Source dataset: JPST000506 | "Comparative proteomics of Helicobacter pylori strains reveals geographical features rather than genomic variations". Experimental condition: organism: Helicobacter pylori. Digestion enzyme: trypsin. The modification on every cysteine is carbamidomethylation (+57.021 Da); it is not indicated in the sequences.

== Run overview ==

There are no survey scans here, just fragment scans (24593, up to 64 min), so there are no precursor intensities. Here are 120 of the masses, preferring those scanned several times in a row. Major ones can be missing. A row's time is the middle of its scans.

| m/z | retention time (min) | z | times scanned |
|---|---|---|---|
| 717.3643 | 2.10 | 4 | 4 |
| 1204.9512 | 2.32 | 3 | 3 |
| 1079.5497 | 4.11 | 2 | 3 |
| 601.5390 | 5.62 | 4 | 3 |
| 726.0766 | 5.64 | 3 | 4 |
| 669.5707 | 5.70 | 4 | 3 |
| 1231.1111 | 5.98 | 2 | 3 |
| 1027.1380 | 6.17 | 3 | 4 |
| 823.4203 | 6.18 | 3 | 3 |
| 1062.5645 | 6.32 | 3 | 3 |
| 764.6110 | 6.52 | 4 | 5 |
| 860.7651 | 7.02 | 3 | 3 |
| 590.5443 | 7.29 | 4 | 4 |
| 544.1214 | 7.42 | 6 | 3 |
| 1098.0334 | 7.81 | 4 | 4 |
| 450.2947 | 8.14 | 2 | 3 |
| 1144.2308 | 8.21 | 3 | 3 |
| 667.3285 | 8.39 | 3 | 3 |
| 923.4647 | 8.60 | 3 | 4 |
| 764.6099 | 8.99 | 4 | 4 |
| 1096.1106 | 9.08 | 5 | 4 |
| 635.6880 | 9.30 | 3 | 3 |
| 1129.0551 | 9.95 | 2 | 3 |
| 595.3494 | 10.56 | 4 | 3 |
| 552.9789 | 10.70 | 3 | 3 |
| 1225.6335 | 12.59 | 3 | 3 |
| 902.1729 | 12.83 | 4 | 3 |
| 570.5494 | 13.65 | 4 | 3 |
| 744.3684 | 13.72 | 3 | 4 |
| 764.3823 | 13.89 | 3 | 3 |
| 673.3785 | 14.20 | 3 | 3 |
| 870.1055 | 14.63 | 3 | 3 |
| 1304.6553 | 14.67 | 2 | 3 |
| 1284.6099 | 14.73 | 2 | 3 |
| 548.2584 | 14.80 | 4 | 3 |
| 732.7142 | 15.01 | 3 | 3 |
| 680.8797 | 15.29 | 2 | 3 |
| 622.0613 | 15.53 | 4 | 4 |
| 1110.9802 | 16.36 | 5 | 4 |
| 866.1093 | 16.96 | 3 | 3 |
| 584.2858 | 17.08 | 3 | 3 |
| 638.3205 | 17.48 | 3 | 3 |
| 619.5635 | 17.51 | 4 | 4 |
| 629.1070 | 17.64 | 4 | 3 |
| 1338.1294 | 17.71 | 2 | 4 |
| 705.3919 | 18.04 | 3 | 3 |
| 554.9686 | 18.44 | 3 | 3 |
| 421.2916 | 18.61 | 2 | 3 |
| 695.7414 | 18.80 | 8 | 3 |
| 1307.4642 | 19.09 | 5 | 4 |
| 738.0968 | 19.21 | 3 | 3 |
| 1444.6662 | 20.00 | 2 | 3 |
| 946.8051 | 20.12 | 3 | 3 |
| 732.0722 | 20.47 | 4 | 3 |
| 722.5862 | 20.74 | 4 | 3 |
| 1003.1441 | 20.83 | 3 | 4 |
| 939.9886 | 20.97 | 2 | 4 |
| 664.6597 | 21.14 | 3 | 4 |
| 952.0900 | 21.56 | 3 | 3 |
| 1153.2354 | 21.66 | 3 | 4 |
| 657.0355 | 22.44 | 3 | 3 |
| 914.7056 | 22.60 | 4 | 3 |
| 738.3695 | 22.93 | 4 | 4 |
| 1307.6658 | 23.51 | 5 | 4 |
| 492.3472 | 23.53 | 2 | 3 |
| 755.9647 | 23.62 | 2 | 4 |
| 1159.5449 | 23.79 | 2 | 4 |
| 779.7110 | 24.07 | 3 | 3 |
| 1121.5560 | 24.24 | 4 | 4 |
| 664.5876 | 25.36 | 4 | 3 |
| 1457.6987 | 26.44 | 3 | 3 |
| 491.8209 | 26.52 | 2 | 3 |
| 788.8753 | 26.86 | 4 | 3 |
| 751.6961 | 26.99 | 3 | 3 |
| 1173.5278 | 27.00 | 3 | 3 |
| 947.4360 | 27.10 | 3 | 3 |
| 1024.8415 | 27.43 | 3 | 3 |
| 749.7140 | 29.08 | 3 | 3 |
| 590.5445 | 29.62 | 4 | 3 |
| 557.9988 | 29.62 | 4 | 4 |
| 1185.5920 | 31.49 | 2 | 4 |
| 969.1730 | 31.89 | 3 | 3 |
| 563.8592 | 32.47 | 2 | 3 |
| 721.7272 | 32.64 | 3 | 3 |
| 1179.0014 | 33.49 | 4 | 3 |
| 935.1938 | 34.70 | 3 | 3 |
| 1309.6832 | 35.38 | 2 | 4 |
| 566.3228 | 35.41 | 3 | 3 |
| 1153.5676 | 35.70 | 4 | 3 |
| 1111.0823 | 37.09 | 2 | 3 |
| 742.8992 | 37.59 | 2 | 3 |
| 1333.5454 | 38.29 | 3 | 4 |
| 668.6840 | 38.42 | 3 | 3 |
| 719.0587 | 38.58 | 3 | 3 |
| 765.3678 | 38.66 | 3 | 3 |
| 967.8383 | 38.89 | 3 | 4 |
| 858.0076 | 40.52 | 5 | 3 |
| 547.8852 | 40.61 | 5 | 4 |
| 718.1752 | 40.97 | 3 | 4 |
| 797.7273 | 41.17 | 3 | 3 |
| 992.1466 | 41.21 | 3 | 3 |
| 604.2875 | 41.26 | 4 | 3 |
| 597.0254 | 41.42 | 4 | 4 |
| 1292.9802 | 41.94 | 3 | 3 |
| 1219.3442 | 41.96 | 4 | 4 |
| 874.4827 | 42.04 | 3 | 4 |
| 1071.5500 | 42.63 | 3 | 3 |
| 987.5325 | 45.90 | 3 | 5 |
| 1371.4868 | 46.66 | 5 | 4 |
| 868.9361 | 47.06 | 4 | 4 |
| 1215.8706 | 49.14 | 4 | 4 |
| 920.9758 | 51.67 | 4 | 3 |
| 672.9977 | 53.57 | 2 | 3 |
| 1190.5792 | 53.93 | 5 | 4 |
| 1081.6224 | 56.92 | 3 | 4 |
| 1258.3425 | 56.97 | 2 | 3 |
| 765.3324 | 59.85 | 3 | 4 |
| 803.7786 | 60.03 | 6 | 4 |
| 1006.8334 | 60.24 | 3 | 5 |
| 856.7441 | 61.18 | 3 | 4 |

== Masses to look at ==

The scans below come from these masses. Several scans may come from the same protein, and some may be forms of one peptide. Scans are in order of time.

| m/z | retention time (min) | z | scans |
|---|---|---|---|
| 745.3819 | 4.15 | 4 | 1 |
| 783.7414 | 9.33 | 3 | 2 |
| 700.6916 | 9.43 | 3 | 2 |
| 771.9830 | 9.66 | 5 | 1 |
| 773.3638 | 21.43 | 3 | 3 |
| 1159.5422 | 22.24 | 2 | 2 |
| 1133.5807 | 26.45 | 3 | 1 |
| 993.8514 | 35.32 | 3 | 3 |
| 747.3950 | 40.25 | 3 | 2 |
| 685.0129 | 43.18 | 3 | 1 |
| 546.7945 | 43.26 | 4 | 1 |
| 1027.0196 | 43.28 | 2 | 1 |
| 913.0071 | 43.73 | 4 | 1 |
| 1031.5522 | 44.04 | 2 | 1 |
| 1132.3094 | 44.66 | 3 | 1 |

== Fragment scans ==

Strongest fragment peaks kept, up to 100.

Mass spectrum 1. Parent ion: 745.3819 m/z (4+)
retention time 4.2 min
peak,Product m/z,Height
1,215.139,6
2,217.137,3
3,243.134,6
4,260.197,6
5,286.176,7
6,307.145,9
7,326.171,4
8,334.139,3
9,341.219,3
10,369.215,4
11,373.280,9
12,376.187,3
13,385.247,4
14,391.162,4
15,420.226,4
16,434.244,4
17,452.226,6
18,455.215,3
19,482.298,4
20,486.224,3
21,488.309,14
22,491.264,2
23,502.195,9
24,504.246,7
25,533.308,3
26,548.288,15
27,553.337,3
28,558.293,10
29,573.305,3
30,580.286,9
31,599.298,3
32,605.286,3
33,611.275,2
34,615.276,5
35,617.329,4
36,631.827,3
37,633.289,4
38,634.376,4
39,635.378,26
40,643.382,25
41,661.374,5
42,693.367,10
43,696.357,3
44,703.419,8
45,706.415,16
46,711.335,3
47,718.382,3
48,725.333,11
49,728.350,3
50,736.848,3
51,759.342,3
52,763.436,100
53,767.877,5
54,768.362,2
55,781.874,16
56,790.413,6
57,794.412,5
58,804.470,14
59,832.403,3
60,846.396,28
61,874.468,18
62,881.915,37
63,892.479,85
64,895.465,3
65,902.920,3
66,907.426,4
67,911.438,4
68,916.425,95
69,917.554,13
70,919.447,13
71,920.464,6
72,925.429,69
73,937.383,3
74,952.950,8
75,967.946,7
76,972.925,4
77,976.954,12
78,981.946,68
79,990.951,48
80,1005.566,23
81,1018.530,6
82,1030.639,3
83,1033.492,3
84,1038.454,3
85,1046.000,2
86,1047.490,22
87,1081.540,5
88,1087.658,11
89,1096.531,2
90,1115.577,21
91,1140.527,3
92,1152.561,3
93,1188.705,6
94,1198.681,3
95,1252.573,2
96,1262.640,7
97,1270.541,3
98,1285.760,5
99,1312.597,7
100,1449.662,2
Labelled peaks:
  1115.577 y10
  548.288 y5
  919.447 y8
  558.293 y10^2
  307.145 y2
  1262.640 y11
  286.176 b3
  790.413 y7
  1018.530 y9
  661.374 y6
  385.247 b4
  420.226 y3
  718.382 b7
  631.827 y11^2
  553.337 b6-H2O
  491.264 y4
Sequence: TALVSVM(ox)WANNETGLIFPVEEIGAICK
Estimated probability: 90%
Protein: a variant or close relative of Cysteine desulfurase IscS (iscS, O25008)

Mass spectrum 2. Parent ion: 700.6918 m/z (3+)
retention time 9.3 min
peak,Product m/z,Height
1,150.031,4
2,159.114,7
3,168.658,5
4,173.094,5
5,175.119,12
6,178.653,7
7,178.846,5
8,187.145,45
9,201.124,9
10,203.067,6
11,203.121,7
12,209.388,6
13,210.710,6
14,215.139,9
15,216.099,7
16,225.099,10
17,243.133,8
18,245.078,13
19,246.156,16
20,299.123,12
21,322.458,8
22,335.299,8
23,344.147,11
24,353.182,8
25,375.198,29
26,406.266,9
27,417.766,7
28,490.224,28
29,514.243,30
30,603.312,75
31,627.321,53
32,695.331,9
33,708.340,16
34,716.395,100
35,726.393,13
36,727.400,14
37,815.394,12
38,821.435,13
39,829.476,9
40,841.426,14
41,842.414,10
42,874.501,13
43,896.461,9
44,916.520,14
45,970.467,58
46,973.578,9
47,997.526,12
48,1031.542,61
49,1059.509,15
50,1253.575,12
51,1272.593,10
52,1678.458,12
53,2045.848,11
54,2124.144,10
Labelled peaks:
  716.395 y6
  603.312 y5
  1031.542 y9
  970.467 b9
  627.321 b6
  514.243 b5
  375.198 y3
  490.224 y4
  246.156 y2
  841.426 b8
  916.520 y8
  726.393 b7
  245.078 internal DE
  1253.575 b12-H2O
  175.119 y1
  344.147 internal VDE
  225.099 b2
  829.476 y7
  201.124 internal SI
  203.067 internal DS
Sequence: SHAFAIVDEVDSILIDEAR
Estimated probability: 99%
Protein: Protein translocase subunit SecA (secA, O25475)

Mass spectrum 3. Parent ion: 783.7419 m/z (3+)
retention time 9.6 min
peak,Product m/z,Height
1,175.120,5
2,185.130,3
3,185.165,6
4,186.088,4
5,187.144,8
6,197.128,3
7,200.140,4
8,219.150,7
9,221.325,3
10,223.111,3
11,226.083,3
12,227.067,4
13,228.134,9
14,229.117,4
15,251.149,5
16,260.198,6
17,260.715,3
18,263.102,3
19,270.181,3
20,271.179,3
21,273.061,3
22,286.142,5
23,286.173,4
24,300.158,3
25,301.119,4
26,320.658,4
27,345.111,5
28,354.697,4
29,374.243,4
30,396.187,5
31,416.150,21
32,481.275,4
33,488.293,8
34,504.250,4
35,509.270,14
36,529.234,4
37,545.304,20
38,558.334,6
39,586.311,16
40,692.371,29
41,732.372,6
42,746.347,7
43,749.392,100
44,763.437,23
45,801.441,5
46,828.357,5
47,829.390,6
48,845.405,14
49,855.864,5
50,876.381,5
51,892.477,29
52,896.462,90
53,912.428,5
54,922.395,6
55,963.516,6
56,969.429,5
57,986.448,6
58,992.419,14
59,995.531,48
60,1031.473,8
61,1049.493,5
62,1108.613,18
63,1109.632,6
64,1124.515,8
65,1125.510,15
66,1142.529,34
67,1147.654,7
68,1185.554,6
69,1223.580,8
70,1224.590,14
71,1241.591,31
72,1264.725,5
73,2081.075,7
Labelled peaks:
  749.392 y7
  896.462 y8
  995.531 y9
  1142.529 b12
  1241.591 b13
  692.371 y6
  545.304 y5
  1108.613 y10
  1125.510 b12-NH3
  509.270 b6-NH3
  228.134 b3
  1223.580 b13-H2O
  1124.515 b12-H2O
  986.448 b10
  732.372 y7-NH3
  260.198 y2
  396.187 b5-NH3
  374.243 y3
  200.140 a3
  186.088 internal AN
  270.181 internal GVI
Sequence: GVAANLEEDSVGVIVFGFGNNIK
Estimated probability: 99%
Protein: ATP synthase subunit alpha (atpA, P55987)

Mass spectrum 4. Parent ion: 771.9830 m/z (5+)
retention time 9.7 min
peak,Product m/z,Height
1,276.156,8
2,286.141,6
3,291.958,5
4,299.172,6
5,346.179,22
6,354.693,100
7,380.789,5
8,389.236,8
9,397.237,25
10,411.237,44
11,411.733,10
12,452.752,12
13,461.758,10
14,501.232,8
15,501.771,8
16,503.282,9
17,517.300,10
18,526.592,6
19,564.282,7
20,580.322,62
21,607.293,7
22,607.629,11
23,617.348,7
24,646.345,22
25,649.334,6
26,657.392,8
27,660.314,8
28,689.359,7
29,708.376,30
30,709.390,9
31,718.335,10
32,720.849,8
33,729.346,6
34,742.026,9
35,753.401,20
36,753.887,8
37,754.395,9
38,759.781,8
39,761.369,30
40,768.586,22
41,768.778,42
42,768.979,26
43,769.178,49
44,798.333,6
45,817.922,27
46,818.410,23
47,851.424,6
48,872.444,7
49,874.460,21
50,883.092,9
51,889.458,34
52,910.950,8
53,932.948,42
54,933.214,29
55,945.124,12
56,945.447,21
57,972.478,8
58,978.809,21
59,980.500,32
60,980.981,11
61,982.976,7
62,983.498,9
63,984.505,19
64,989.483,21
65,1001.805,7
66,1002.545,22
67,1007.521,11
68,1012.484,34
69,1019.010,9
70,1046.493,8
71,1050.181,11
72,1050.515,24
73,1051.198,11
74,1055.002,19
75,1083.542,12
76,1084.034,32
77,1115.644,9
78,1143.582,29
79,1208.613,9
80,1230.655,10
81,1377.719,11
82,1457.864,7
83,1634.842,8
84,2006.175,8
Labelled peaks:
  354.693 b7^2
  580.322 b6
  411.237 b8^2
  1012.484 y28^3
  889.458 y8
  708.376 b7
  761.369 y7
  817.922 y15^2
  1050.515 y29^3+i
  768.586 prec-NH3^5
  1002.545 y9
  346.179 b7-NH3^2
  646.345 y6
  989.483 b19^2
  978.809 y27^3
  874.460 y16^2
  753.401 y14^2
  1055.002 b20^2
  1083.542 y20^2
  452.752 b9-H2O^2
  945.124 y26^3
  1050.181 y29^3
  1377.719 y12
  980.981 b19-NH3^2
  607.629 b17^3+i
  517.300 y5
  1230.655 y11
  461.758 b9^2
  1019.010 y19^2
  1208.613 y22^2
  1115.644 y10
  883.092 y24^3
  983.498 y18^2
  503.282 b10-H2O^2
  276.156 y2
  1046.493 b20-NH3^2
  720.849 b14^2
  1634.842 y15
  501.771 y9^2
  389.236 y3
  689.359 y12^2
  564.282 b16^3
  872.444 y8-NH3
  607.293 b17^3
  526.592 b15^3
Sequence: KGVSAHQITTGEACHLEASMIEGAFDLLKDEGALEK
Estimated probability: 99%
Protein: Hydrogenase/urease maturation factor HypB (hypB, O25560)

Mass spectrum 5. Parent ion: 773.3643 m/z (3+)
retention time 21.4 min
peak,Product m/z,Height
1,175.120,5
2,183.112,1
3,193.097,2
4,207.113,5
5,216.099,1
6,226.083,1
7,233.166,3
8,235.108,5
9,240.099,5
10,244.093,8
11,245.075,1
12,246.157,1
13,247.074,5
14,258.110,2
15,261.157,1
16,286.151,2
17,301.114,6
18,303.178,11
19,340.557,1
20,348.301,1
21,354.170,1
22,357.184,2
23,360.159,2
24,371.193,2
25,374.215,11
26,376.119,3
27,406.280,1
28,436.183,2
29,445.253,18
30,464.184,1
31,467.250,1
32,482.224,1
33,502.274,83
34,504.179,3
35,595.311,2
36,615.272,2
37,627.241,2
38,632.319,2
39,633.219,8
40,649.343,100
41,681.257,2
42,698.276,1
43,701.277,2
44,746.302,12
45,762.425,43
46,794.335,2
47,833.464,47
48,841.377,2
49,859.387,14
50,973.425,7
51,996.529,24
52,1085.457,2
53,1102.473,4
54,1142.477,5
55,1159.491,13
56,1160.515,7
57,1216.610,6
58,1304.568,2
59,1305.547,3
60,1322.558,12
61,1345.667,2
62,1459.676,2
Labelled peaks:
  649.343 y7
  502.274 y6
  833.464 y9
  762.425 y8
  996.529 y10
  445.253 y5
  859.387 b7
  1159.491 b10
  746.302 b6
  1322.558 b11
  374.215 y4
  303.178 y3
  244.093 internal NE
  633.219 b5
  973.425 b8
  301.114 internal NEG
  1216.610 y12
  175.120 y1
  207.113 internal YA-CO
  1142.477 b10-NH3
  235.108 internal YA
  240.099 internal EQ-H2O
  247.074 b2
  1102.473 b9
  233.166 internal IF-CO
  504.179 b4
  376.119 b3
  841.377 b7-H2O
  286.151 y3-NH3
  1345.667 y13
  1085.457 b9-NH3
  258.110 internal EQ
  632.319 y7-NH3
  357.184 y4-NH3
  371.193 internal QEL
  226.083 internal NE-H2O
  246.157 y2
  216.099 internal NE-CO
  245.075 internal DE
  261.157 internal IF
Sequence: MDEQELINEGYYAIFGAAGAR
Estimated probability: 99%
Protein: Aconitate hydratase B (acnB, Q9ZL64)

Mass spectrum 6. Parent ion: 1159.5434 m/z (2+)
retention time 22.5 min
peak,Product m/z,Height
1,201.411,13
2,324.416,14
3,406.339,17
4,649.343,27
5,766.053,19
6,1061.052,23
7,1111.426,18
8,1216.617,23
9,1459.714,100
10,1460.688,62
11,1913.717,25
Labelled peaks:
  1459.714 y14
  649.343 y7
  1216.617 y12
Sequence: MDEQELINEGYYAIFGAAGAR
Estimated probability: 60%
Protein: Aconitate hydratase B (acnB, Q9ZL64), if the peptide is right

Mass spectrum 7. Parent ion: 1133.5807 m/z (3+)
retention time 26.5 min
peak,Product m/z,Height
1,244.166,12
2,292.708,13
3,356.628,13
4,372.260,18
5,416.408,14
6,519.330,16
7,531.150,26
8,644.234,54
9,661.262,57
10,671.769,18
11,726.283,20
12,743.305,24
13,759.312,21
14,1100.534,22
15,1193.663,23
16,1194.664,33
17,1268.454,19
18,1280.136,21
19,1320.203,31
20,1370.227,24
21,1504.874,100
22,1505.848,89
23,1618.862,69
Labelled peaks:
  661.262 b6
  644.234 b6-NH3
  1194.664 y10+i
  1320.203 y23^2
  531.150 b5-NH3
  743.305 b7-NH3
  1193.663 y10
  372.260 y3
  519.330 y4
  244.166 y2
Sequence: DGM(ox)NNLVTITFSQTEINPTIADEIFVFKPK
Estimated probability: 60%
Protein: Outer-membrane lipoprotein carrier protein (BB413_00860, A0A2A6XGY3), if the peptide is right

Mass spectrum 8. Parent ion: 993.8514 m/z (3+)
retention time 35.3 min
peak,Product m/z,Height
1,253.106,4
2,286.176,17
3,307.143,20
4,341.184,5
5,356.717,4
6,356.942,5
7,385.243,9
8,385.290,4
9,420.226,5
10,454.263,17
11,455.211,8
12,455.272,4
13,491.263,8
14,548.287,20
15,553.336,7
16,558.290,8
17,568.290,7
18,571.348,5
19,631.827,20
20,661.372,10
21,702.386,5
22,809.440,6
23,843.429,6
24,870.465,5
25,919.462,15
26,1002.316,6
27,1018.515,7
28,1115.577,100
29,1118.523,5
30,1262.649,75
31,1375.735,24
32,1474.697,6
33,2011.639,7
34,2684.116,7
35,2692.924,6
Labelled peaks:
  307.143 y2
  548.287 y5
  454.263 b5-H2O
  286.176 b3
  919.462 y8
  661.372 y6
  385.243 b4
  491.263 y4
  553.336 b6-H2O
  1474.697 b14
  571.348 b6
  420.226 y3
  870.465 b8-H2O
  702.386 b7
Sequence: TALVSVMWANNETGLIFPIEEIGAICK selected as M+3
Estimated probability: 90%
Protein: Cysteine desulfurase IscS (iscS, O25008)

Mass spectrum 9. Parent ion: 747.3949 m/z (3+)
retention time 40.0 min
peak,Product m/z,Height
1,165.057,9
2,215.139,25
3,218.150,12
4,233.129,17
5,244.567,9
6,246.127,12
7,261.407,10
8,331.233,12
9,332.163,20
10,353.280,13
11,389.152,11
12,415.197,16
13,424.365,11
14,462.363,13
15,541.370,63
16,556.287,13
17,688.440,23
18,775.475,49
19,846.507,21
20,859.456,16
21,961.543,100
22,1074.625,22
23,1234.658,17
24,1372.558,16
Labelled peaks:
  961.543 y9
  541.370 y5
  775.475 y7
  215.139 a2
  688.440 y6
  1074.625 y10
  846.507 y8
  332.163 internal APY
  1234.658 y11
  859.456 b8
  331.233 y3
  218.150 y2
  389.152 internal CID
Sequence: EIAPYATLFCIDASFPILAK
Estimated probability: 99%
Protein: Motility associated factor glycosyltransferase family protein (F7218_01795, A0A7K1NYX0)

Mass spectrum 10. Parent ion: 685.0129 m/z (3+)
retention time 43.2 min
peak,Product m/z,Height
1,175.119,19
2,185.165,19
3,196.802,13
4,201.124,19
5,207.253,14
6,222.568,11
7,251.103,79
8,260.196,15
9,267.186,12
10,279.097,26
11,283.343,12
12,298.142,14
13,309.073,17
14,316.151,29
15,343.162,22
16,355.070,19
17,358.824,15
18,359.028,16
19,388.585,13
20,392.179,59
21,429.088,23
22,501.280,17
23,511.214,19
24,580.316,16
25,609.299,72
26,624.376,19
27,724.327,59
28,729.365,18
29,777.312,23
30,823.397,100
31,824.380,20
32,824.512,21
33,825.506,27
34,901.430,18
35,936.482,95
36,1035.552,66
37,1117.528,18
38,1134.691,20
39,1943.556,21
Labelled peaks:
  823.397 y7
  936.482 y8
  251.103 a2
  609.299 y5
  1035.552 y9
  724.327 y6
  392.179 b3
  279.097 b2
  343.162 internal NEV
  175.119 y1
Sequence: DYIVANNEVVIVDEFTGR
Estimated probability: 90%
Protein: Protein translocase subunit SecA (secA, O25475)

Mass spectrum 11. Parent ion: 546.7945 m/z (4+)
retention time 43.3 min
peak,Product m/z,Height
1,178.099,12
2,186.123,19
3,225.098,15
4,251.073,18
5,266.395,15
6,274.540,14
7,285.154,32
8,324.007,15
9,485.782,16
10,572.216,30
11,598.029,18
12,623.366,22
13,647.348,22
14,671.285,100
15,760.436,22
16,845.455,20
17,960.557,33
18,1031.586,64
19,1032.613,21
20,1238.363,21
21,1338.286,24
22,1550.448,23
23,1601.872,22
Labelled peaks:
  671.285 b6
  1031.586 y9
  960.557 y8
  285.154 internal VAN
  572.216 b5
  647.348 y5
  760.436 y6
  225.098 internal SH
Sequence: DSHTMVVVANVASLLYLSHK
Estimated probability: 90%
Protein: Anthranilate phosphoribosyltransferase (trpD, A0A518YDP8)

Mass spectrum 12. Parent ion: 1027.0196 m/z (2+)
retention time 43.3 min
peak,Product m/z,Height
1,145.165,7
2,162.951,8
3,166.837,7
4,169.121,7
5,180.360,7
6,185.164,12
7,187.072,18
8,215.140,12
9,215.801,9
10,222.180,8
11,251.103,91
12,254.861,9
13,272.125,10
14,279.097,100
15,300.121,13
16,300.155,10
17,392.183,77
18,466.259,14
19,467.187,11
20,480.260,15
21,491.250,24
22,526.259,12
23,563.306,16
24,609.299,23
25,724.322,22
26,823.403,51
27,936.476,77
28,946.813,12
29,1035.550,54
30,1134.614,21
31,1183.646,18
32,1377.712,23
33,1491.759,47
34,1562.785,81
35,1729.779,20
The same neutral mass as scan 10, in a different charge state and at about the same time. The peaks in common include scan 10's b2, b3, y5, y6, y7, y8 and y9.
Labelled peaks:
  279.097 b2
  251.103 a2
  1562.785 y14
  392.183 b3
  936.476 y8
  1035.550 y9
  823.403 y7
  1491.759 y13
  491.250 b4
  1377.712 y12
  609.299 y5
  724.322 y6
  1134.614 y10
  480.260 y4
Sequence: DYIVANNEVVIVDEFTGR
Estimated probability: 99%
Protein: Protein translocase subunit SecA (secA, O25475)

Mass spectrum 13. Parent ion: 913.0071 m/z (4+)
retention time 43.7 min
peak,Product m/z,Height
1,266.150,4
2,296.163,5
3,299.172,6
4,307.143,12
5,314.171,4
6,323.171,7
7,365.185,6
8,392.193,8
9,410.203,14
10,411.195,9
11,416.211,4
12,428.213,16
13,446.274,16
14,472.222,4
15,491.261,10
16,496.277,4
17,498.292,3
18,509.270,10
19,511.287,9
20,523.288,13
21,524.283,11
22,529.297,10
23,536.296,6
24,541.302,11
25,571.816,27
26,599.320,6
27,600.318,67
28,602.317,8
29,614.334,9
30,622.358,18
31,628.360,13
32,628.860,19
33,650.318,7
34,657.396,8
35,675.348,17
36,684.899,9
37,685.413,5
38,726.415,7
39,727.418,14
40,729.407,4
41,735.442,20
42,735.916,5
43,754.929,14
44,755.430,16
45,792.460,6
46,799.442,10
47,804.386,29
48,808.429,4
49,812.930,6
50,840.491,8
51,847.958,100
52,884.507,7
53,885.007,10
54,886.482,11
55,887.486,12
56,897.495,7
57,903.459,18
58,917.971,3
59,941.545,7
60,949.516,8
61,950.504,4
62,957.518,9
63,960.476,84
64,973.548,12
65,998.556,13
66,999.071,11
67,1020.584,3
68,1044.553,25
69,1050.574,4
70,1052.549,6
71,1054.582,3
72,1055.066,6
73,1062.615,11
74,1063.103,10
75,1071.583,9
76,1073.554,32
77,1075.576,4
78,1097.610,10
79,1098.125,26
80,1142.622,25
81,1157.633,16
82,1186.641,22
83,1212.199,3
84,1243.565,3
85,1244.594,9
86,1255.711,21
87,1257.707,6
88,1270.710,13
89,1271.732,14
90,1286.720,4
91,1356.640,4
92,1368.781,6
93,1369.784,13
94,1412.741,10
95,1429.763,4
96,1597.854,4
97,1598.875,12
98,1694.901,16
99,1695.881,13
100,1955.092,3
Labelled peaks:
  847.958 y17^2
  960.476 y9
  1073.554 y10
  804.386 y7
  571.816 b11^2
  1142.622 b11
  1186.641 y11
  1255.711 b12
  628.860 b12^2+i
  903.459 y8
  675.348 y6
  1694.901 y17
  755.430 b15-NH3^2
  446.274 y4
  754.929 b15-H2O^2
  410.203 internal PPAGS
  628.360 b12^2
  509.270 internal PPAGSV
  799.442 y16^2
  1412.741 y14-NH3
  529.297 b5
  511.287 b5-H2O
  684.899 b13^2
  1071.583 b10
  657.396 b6
  726.415 b14-H2O^2
  897.495 y18^2
  323.171 internal PPAG
  1368.781 b13
  536.296 b10^2
  599.320 internal PSMVAL
  472.222 y9-NH3^2
  1597.854 y16
  266.150 internal PPA
  416.211 b4
  1429.763 y14
  1955.092 b19
Sequence: SIQSLKPSMVALITGLSEVPPAGSVLIGVENDSIAR
Estimated probability: 99%
Protein: a variant or close relative of Translation initiation factor IF-2 (infB, P55972)

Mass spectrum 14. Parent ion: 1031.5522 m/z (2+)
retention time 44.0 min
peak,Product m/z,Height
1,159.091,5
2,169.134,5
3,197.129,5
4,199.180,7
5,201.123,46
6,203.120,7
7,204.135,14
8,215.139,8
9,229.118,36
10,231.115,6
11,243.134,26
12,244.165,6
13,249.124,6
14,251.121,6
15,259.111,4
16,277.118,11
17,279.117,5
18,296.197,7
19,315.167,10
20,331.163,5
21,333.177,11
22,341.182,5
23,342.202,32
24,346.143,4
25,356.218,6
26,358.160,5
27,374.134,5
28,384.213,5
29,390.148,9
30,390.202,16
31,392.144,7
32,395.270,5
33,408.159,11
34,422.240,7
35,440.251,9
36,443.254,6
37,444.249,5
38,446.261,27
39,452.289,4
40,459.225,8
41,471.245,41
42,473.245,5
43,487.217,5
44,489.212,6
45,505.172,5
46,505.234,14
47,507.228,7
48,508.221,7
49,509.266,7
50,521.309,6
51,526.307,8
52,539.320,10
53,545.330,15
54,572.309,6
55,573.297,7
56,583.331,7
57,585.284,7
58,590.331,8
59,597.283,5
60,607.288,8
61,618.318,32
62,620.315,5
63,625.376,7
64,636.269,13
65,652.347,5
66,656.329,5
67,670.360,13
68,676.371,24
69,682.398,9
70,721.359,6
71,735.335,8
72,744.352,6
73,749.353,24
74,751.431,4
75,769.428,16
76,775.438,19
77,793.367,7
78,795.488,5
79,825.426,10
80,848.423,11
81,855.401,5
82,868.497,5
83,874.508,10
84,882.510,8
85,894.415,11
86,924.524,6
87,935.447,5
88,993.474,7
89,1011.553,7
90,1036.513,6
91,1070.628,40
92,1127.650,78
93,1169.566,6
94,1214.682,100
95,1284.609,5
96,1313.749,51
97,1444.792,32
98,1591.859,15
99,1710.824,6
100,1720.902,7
Labelled peaks:
  1214.682 y12
  1127.650 y11
  1313.749 y13
  201.123 a2
  471.245 b4
  1070.628 y10
  229.118 b2
  1444.792 y14
  618.318 b5
  342.202 b3
  446.261 y4
  243.134 internal IE
  676.371 y6
  749.353 b6
  775.438 y7
  390.202 internal IEF
  1591.859 y15
  545.330 y5
  204.135 y2
  848.423 b7
  408.159 internal EFM
  333.177 y3
  277.118 internal EF
  874.508 y8
  315.167 y3-H2O
  390.148 internal EFM-H2O
  526.307 internal PVVVM
  215.139 internal IE-CO
  203.120 internal MV-CO
  507.228 internal EFMV
  625.376 internal PVVVMV
  296.197 internal PVV
  1720.902 y16
  231.115 internal MV
  249.124 internal EF-CO
  721.359 a6
  356.218 internal LIE
  443.254 a4
  251.121 internal FM-CO
  935.447 b8
  279.117 internal FM
  169.134 internal PV-CO
  473.245 internal MVLE
  197.129 internal PV
  341.182 internal VSGP
Sequence: DLIEFMVSGPVVVMVLEGK
Estimated probability: 99%
Protein: Nucleoside diphosphate kinase (ndk, P56075)

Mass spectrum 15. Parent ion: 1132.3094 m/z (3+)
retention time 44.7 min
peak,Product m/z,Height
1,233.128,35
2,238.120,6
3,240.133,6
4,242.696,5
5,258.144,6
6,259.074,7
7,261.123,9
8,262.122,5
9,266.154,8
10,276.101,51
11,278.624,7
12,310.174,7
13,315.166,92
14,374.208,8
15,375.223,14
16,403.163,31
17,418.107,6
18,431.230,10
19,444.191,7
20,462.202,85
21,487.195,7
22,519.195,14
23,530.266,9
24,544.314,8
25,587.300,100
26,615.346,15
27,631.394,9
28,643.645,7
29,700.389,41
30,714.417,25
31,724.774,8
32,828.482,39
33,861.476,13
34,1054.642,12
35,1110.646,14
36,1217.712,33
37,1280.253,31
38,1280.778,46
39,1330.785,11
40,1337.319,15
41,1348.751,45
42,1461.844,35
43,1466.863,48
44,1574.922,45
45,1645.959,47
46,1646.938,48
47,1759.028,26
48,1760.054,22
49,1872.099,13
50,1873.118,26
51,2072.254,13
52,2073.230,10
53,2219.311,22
Labelled peaks:
  587.300 y5
  315.166 b3
  462.202 b4
  276.101 internal QM(ox)
  1466.863 y26^2
  1645.959 y14
  1348.751 y11
  1574.922 y13
  700.389 y6
  828.482 y7
  1461.844 y12
  233.128 internal PY-CO
  1217.712 y10
  1280.253 y23^2
  1759.028 y15
  2219.311 y19
  615.346 internal PYLGLA
  375.223 y3
  1110.646 prec-CH4SO^3
  2072.254 y18
  1054.642 y9
  431.230 internal PYLG
  261.123 internal PY
  374.208 internal PYL
  544.314 internal PYLGL
  444.191 b4-H2O
  258.144 y2-H2O
Sequence: SVQM(ox)PYLGLAVFSLLLALIMYLLKLPDVEK selected as M+1
Estimated probability: 90%
Protein: Putative glucose/galactose transporter (gluP, O25788)

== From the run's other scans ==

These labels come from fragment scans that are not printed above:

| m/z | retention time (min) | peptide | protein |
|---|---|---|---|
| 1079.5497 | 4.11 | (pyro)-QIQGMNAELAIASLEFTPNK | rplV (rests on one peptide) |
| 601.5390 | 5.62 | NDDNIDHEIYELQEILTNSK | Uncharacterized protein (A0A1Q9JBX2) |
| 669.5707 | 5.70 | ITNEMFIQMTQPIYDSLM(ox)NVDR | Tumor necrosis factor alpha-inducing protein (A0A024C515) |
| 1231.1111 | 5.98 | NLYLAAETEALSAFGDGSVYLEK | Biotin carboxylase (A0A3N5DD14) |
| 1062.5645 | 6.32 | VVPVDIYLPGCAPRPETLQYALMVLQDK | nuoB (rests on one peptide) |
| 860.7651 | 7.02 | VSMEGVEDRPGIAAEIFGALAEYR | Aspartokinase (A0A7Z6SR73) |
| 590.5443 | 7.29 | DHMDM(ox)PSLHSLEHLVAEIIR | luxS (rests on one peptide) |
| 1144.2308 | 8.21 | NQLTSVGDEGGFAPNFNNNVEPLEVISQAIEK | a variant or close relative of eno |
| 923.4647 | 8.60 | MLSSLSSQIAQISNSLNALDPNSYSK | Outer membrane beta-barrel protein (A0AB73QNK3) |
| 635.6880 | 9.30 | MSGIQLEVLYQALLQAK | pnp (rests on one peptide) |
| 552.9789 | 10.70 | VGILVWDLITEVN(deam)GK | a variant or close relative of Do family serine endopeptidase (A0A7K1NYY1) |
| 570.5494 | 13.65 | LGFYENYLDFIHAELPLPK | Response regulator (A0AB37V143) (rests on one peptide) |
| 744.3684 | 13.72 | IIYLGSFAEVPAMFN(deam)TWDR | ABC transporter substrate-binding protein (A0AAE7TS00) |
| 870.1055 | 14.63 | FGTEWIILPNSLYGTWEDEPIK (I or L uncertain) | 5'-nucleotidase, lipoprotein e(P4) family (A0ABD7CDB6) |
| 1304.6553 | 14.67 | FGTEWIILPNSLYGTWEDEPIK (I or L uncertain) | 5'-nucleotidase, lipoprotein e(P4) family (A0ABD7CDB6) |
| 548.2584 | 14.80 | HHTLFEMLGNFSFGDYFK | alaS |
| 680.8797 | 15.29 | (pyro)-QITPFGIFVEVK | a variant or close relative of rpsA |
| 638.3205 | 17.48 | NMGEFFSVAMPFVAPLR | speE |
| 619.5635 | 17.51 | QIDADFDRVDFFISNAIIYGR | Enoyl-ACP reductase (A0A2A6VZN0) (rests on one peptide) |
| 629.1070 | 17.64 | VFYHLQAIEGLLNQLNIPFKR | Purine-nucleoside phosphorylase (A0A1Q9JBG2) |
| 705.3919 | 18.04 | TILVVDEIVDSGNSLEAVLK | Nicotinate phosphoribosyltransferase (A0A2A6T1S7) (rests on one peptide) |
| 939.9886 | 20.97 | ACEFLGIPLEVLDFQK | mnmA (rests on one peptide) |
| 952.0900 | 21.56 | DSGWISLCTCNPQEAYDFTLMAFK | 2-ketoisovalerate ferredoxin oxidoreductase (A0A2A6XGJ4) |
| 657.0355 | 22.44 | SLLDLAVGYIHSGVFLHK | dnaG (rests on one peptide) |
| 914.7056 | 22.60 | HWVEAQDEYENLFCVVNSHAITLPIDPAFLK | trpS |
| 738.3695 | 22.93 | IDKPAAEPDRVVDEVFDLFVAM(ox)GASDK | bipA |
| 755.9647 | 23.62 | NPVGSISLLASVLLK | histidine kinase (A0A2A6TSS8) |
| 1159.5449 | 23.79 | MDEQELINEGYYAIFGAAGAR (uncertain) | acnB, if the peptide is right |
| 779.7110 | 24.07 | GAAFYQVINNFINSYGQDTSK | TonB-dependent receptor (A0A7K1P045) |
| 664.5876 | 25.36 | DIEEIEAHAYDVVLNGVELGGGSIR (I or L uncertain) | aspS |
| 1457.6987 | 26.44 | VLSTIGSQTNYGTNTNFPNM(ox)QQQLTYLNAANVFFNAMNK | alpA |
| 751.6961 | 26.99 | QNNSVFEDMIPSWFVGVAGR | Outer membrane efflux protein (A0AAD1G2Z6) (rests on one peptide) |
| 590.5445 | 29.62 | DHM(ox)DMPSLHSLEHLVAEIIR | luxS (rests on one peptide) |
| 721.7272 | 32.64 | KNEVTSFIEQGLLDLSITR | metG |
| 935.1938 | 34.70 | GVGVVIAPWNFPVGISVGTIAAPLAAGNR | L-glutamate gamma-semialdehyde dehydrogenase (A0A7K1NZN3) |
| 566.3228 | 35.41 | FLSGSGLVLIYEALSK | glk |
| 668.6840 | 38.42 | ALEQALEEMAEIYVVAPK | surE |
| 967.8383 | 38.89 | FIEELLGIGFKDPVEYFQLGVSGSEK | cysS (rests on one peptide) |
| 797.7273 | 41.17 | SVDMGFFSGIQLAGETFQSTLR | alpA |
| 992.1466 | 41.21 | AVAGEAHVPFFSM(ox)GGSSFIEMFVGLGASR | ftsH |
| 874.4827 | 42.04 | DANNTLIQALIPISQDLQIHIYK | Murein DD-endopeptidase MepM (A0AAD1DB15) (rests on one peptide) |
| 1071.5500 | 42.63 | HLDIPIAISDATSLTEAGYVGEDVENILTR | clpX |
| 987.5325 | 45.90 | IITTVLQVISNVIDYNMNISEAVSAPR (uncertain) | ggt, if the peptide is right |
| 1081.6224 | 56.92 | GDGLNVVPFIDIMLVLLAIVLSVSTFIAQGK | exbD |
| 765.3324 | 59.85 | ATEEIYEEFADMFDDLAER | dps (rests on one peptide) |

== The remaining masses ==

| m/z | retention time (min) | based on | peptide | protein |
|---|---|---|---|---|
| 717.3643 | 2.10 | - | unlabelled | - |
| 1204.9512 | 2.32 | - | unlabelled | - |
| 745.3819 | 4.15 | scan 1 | TALVSVM(ox)WANNETGLIFPVEEIGAICK | a variant or close relative of iscS |
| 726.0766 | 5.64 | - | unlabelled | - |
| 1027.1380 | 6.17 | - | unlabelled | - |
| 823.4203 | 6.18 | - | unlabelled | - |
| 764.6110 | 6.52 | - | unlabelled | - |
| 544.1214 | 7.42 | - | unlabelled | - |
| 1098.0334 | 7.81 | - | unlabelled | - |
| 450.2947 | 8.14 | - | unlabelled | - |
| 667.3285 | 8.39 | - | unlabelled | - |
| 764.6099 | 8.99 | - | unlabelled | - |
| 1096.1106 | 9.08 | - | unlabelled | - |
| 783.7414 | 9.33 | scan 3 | GVAANLEEDSVGVIVFGFGNNIK | atpA |
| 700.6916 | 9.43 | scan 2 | SHAFAIVDEVDSILIDEAR | secA |
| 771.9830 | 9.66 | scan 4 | KGVSAHQITTGEACHLEASMIEGAFDLLKDEGALEK | hypB |
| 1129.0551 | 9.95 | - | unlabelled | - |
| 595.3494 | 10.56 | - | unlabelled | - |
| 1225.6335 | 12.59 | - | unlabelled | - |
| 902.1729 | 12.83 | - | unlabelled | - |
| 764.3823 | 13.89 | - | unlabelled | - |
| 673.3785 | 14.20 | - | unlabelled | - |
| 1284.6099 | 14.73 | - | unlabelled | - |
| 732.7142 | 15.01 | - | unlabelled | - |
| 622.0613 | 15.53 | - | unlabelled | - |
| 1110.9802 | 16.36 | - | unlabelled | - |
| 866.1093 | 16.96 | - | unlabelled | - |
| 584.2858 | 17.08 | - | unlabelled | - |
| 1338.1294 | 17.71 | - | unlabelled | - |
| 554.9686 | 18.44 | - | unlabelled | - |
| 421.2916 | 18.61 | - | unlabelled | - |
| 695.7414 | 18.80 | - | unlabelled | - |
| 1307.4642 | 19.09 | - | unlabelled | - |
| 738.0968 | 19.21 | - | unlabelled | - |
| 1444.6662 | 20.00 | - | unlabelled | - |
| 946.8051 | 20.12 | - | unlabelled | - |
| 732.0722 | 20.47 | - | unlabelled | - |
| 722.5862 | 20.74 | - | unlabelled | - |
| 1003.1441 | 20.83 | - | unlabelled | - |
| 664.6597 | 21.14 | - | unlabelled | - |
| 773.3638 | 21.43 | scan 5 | MDEQELINEGYYAIFGAAGAR | acnB |
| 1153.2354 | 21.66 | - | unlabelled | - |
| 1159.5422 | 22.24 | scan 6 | MDEQELINEGYYAIFGAAGAR (uncertain) | acnB, if the peptide is right |
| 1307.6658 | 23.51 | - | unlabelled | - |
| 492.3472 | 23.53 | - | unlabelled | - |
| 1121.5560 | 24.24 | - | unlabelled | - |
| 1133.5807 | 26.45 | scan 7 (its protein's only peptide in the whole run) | DGM(ox)NNLVTITFSQTEINPTIADEIFVFKPK (uncertain) | Outer-membrane lipoprotein carrier protein (A0A2A6XGY3), if the peptide is right (rests on one peptide) |
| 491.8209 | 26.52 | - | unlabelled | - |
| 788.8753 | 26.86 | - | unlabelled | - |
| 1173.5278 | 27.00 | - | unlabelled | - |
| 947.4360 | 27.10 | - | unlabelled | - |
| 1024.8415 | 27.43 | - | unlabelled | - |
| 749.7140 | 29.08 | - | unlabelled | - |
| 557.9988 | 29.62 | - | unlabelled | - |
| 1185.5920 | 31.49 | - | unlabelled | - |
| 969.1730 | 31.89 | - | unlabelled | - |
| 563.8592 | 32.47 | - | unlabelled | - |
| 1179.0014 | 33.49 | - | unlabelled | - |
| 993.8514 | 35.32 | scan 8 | TALVSVMWANNETGLIFPIEEIGAICK selected as M+3 | iscS |
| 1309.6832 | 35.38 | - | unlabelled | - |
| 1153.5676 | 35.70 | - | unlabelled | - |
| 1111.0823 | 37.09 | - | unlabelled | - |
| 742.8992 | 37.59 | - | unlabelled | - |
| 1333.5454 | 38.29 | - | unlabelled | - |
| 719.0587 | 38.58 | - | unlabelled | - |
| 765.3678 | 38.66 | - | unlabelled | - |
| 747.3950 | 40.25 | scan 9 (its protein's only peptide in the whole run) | EIAPYATLFCIDASFPILAK | Motility associated factor glycosyltransferase family protein (A0A7K1NYX0) (rests on one peptide) |
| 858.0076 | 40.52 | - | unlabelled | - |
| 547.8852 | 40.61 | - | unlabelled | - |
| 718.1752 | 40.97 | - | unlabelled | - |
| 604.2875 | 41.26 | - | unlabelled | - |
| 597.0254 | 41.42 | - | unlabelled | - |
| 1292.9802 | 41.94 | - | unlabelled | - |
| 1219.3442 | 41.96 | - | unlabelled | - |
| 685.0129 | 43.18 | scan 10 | DYIVANNEVVIVDEFTGR | secA |
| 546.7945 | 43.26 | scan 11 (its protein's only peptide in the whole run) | DSHTMVVVANVASLLYLSHK | trpD (rests on one peptide) |
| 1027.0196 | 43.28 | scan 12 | DYIVANNEVVIVDEFTGR | secA |
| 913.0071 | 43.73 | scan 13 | SIQSLKPSMVALITGLSEVPPAGSVLIGVENDSIAR | a variant or close relative of infB |
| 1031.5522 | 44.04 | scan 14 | DLIEFMVSGPVVVMVLEGK | ndk |
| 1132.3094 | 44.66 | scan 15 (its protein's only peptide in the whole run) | SVQM(ox)PYLGLAVFSLLLALIMYLLKLPDVEK selected as M+1 | gluP (rests on one peptide) |
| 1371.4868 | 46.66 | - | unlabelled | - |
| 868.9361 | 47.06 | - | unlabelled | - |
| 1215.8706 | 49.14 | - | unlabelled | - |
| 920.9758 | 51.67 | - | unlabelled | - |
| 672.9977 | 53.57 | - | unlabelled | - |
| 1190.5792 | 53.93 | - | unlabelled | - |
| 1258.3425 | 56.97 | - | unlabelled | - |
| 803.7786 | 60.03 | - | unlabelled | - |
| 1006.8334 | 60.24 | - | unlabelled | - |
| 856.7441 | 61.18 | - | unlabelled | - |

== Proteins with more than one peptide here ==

- Scans 1 and 8: 2 peptides of Cysteine desulfurase IscS (iscS, O25008) or of its close relatives.
- Scans 2, 10 and 12: 2 peptides of Protein translocase subunit SecA (secA, O25475). These scans cover residues 209-227 and 314-331 of its 865 residues.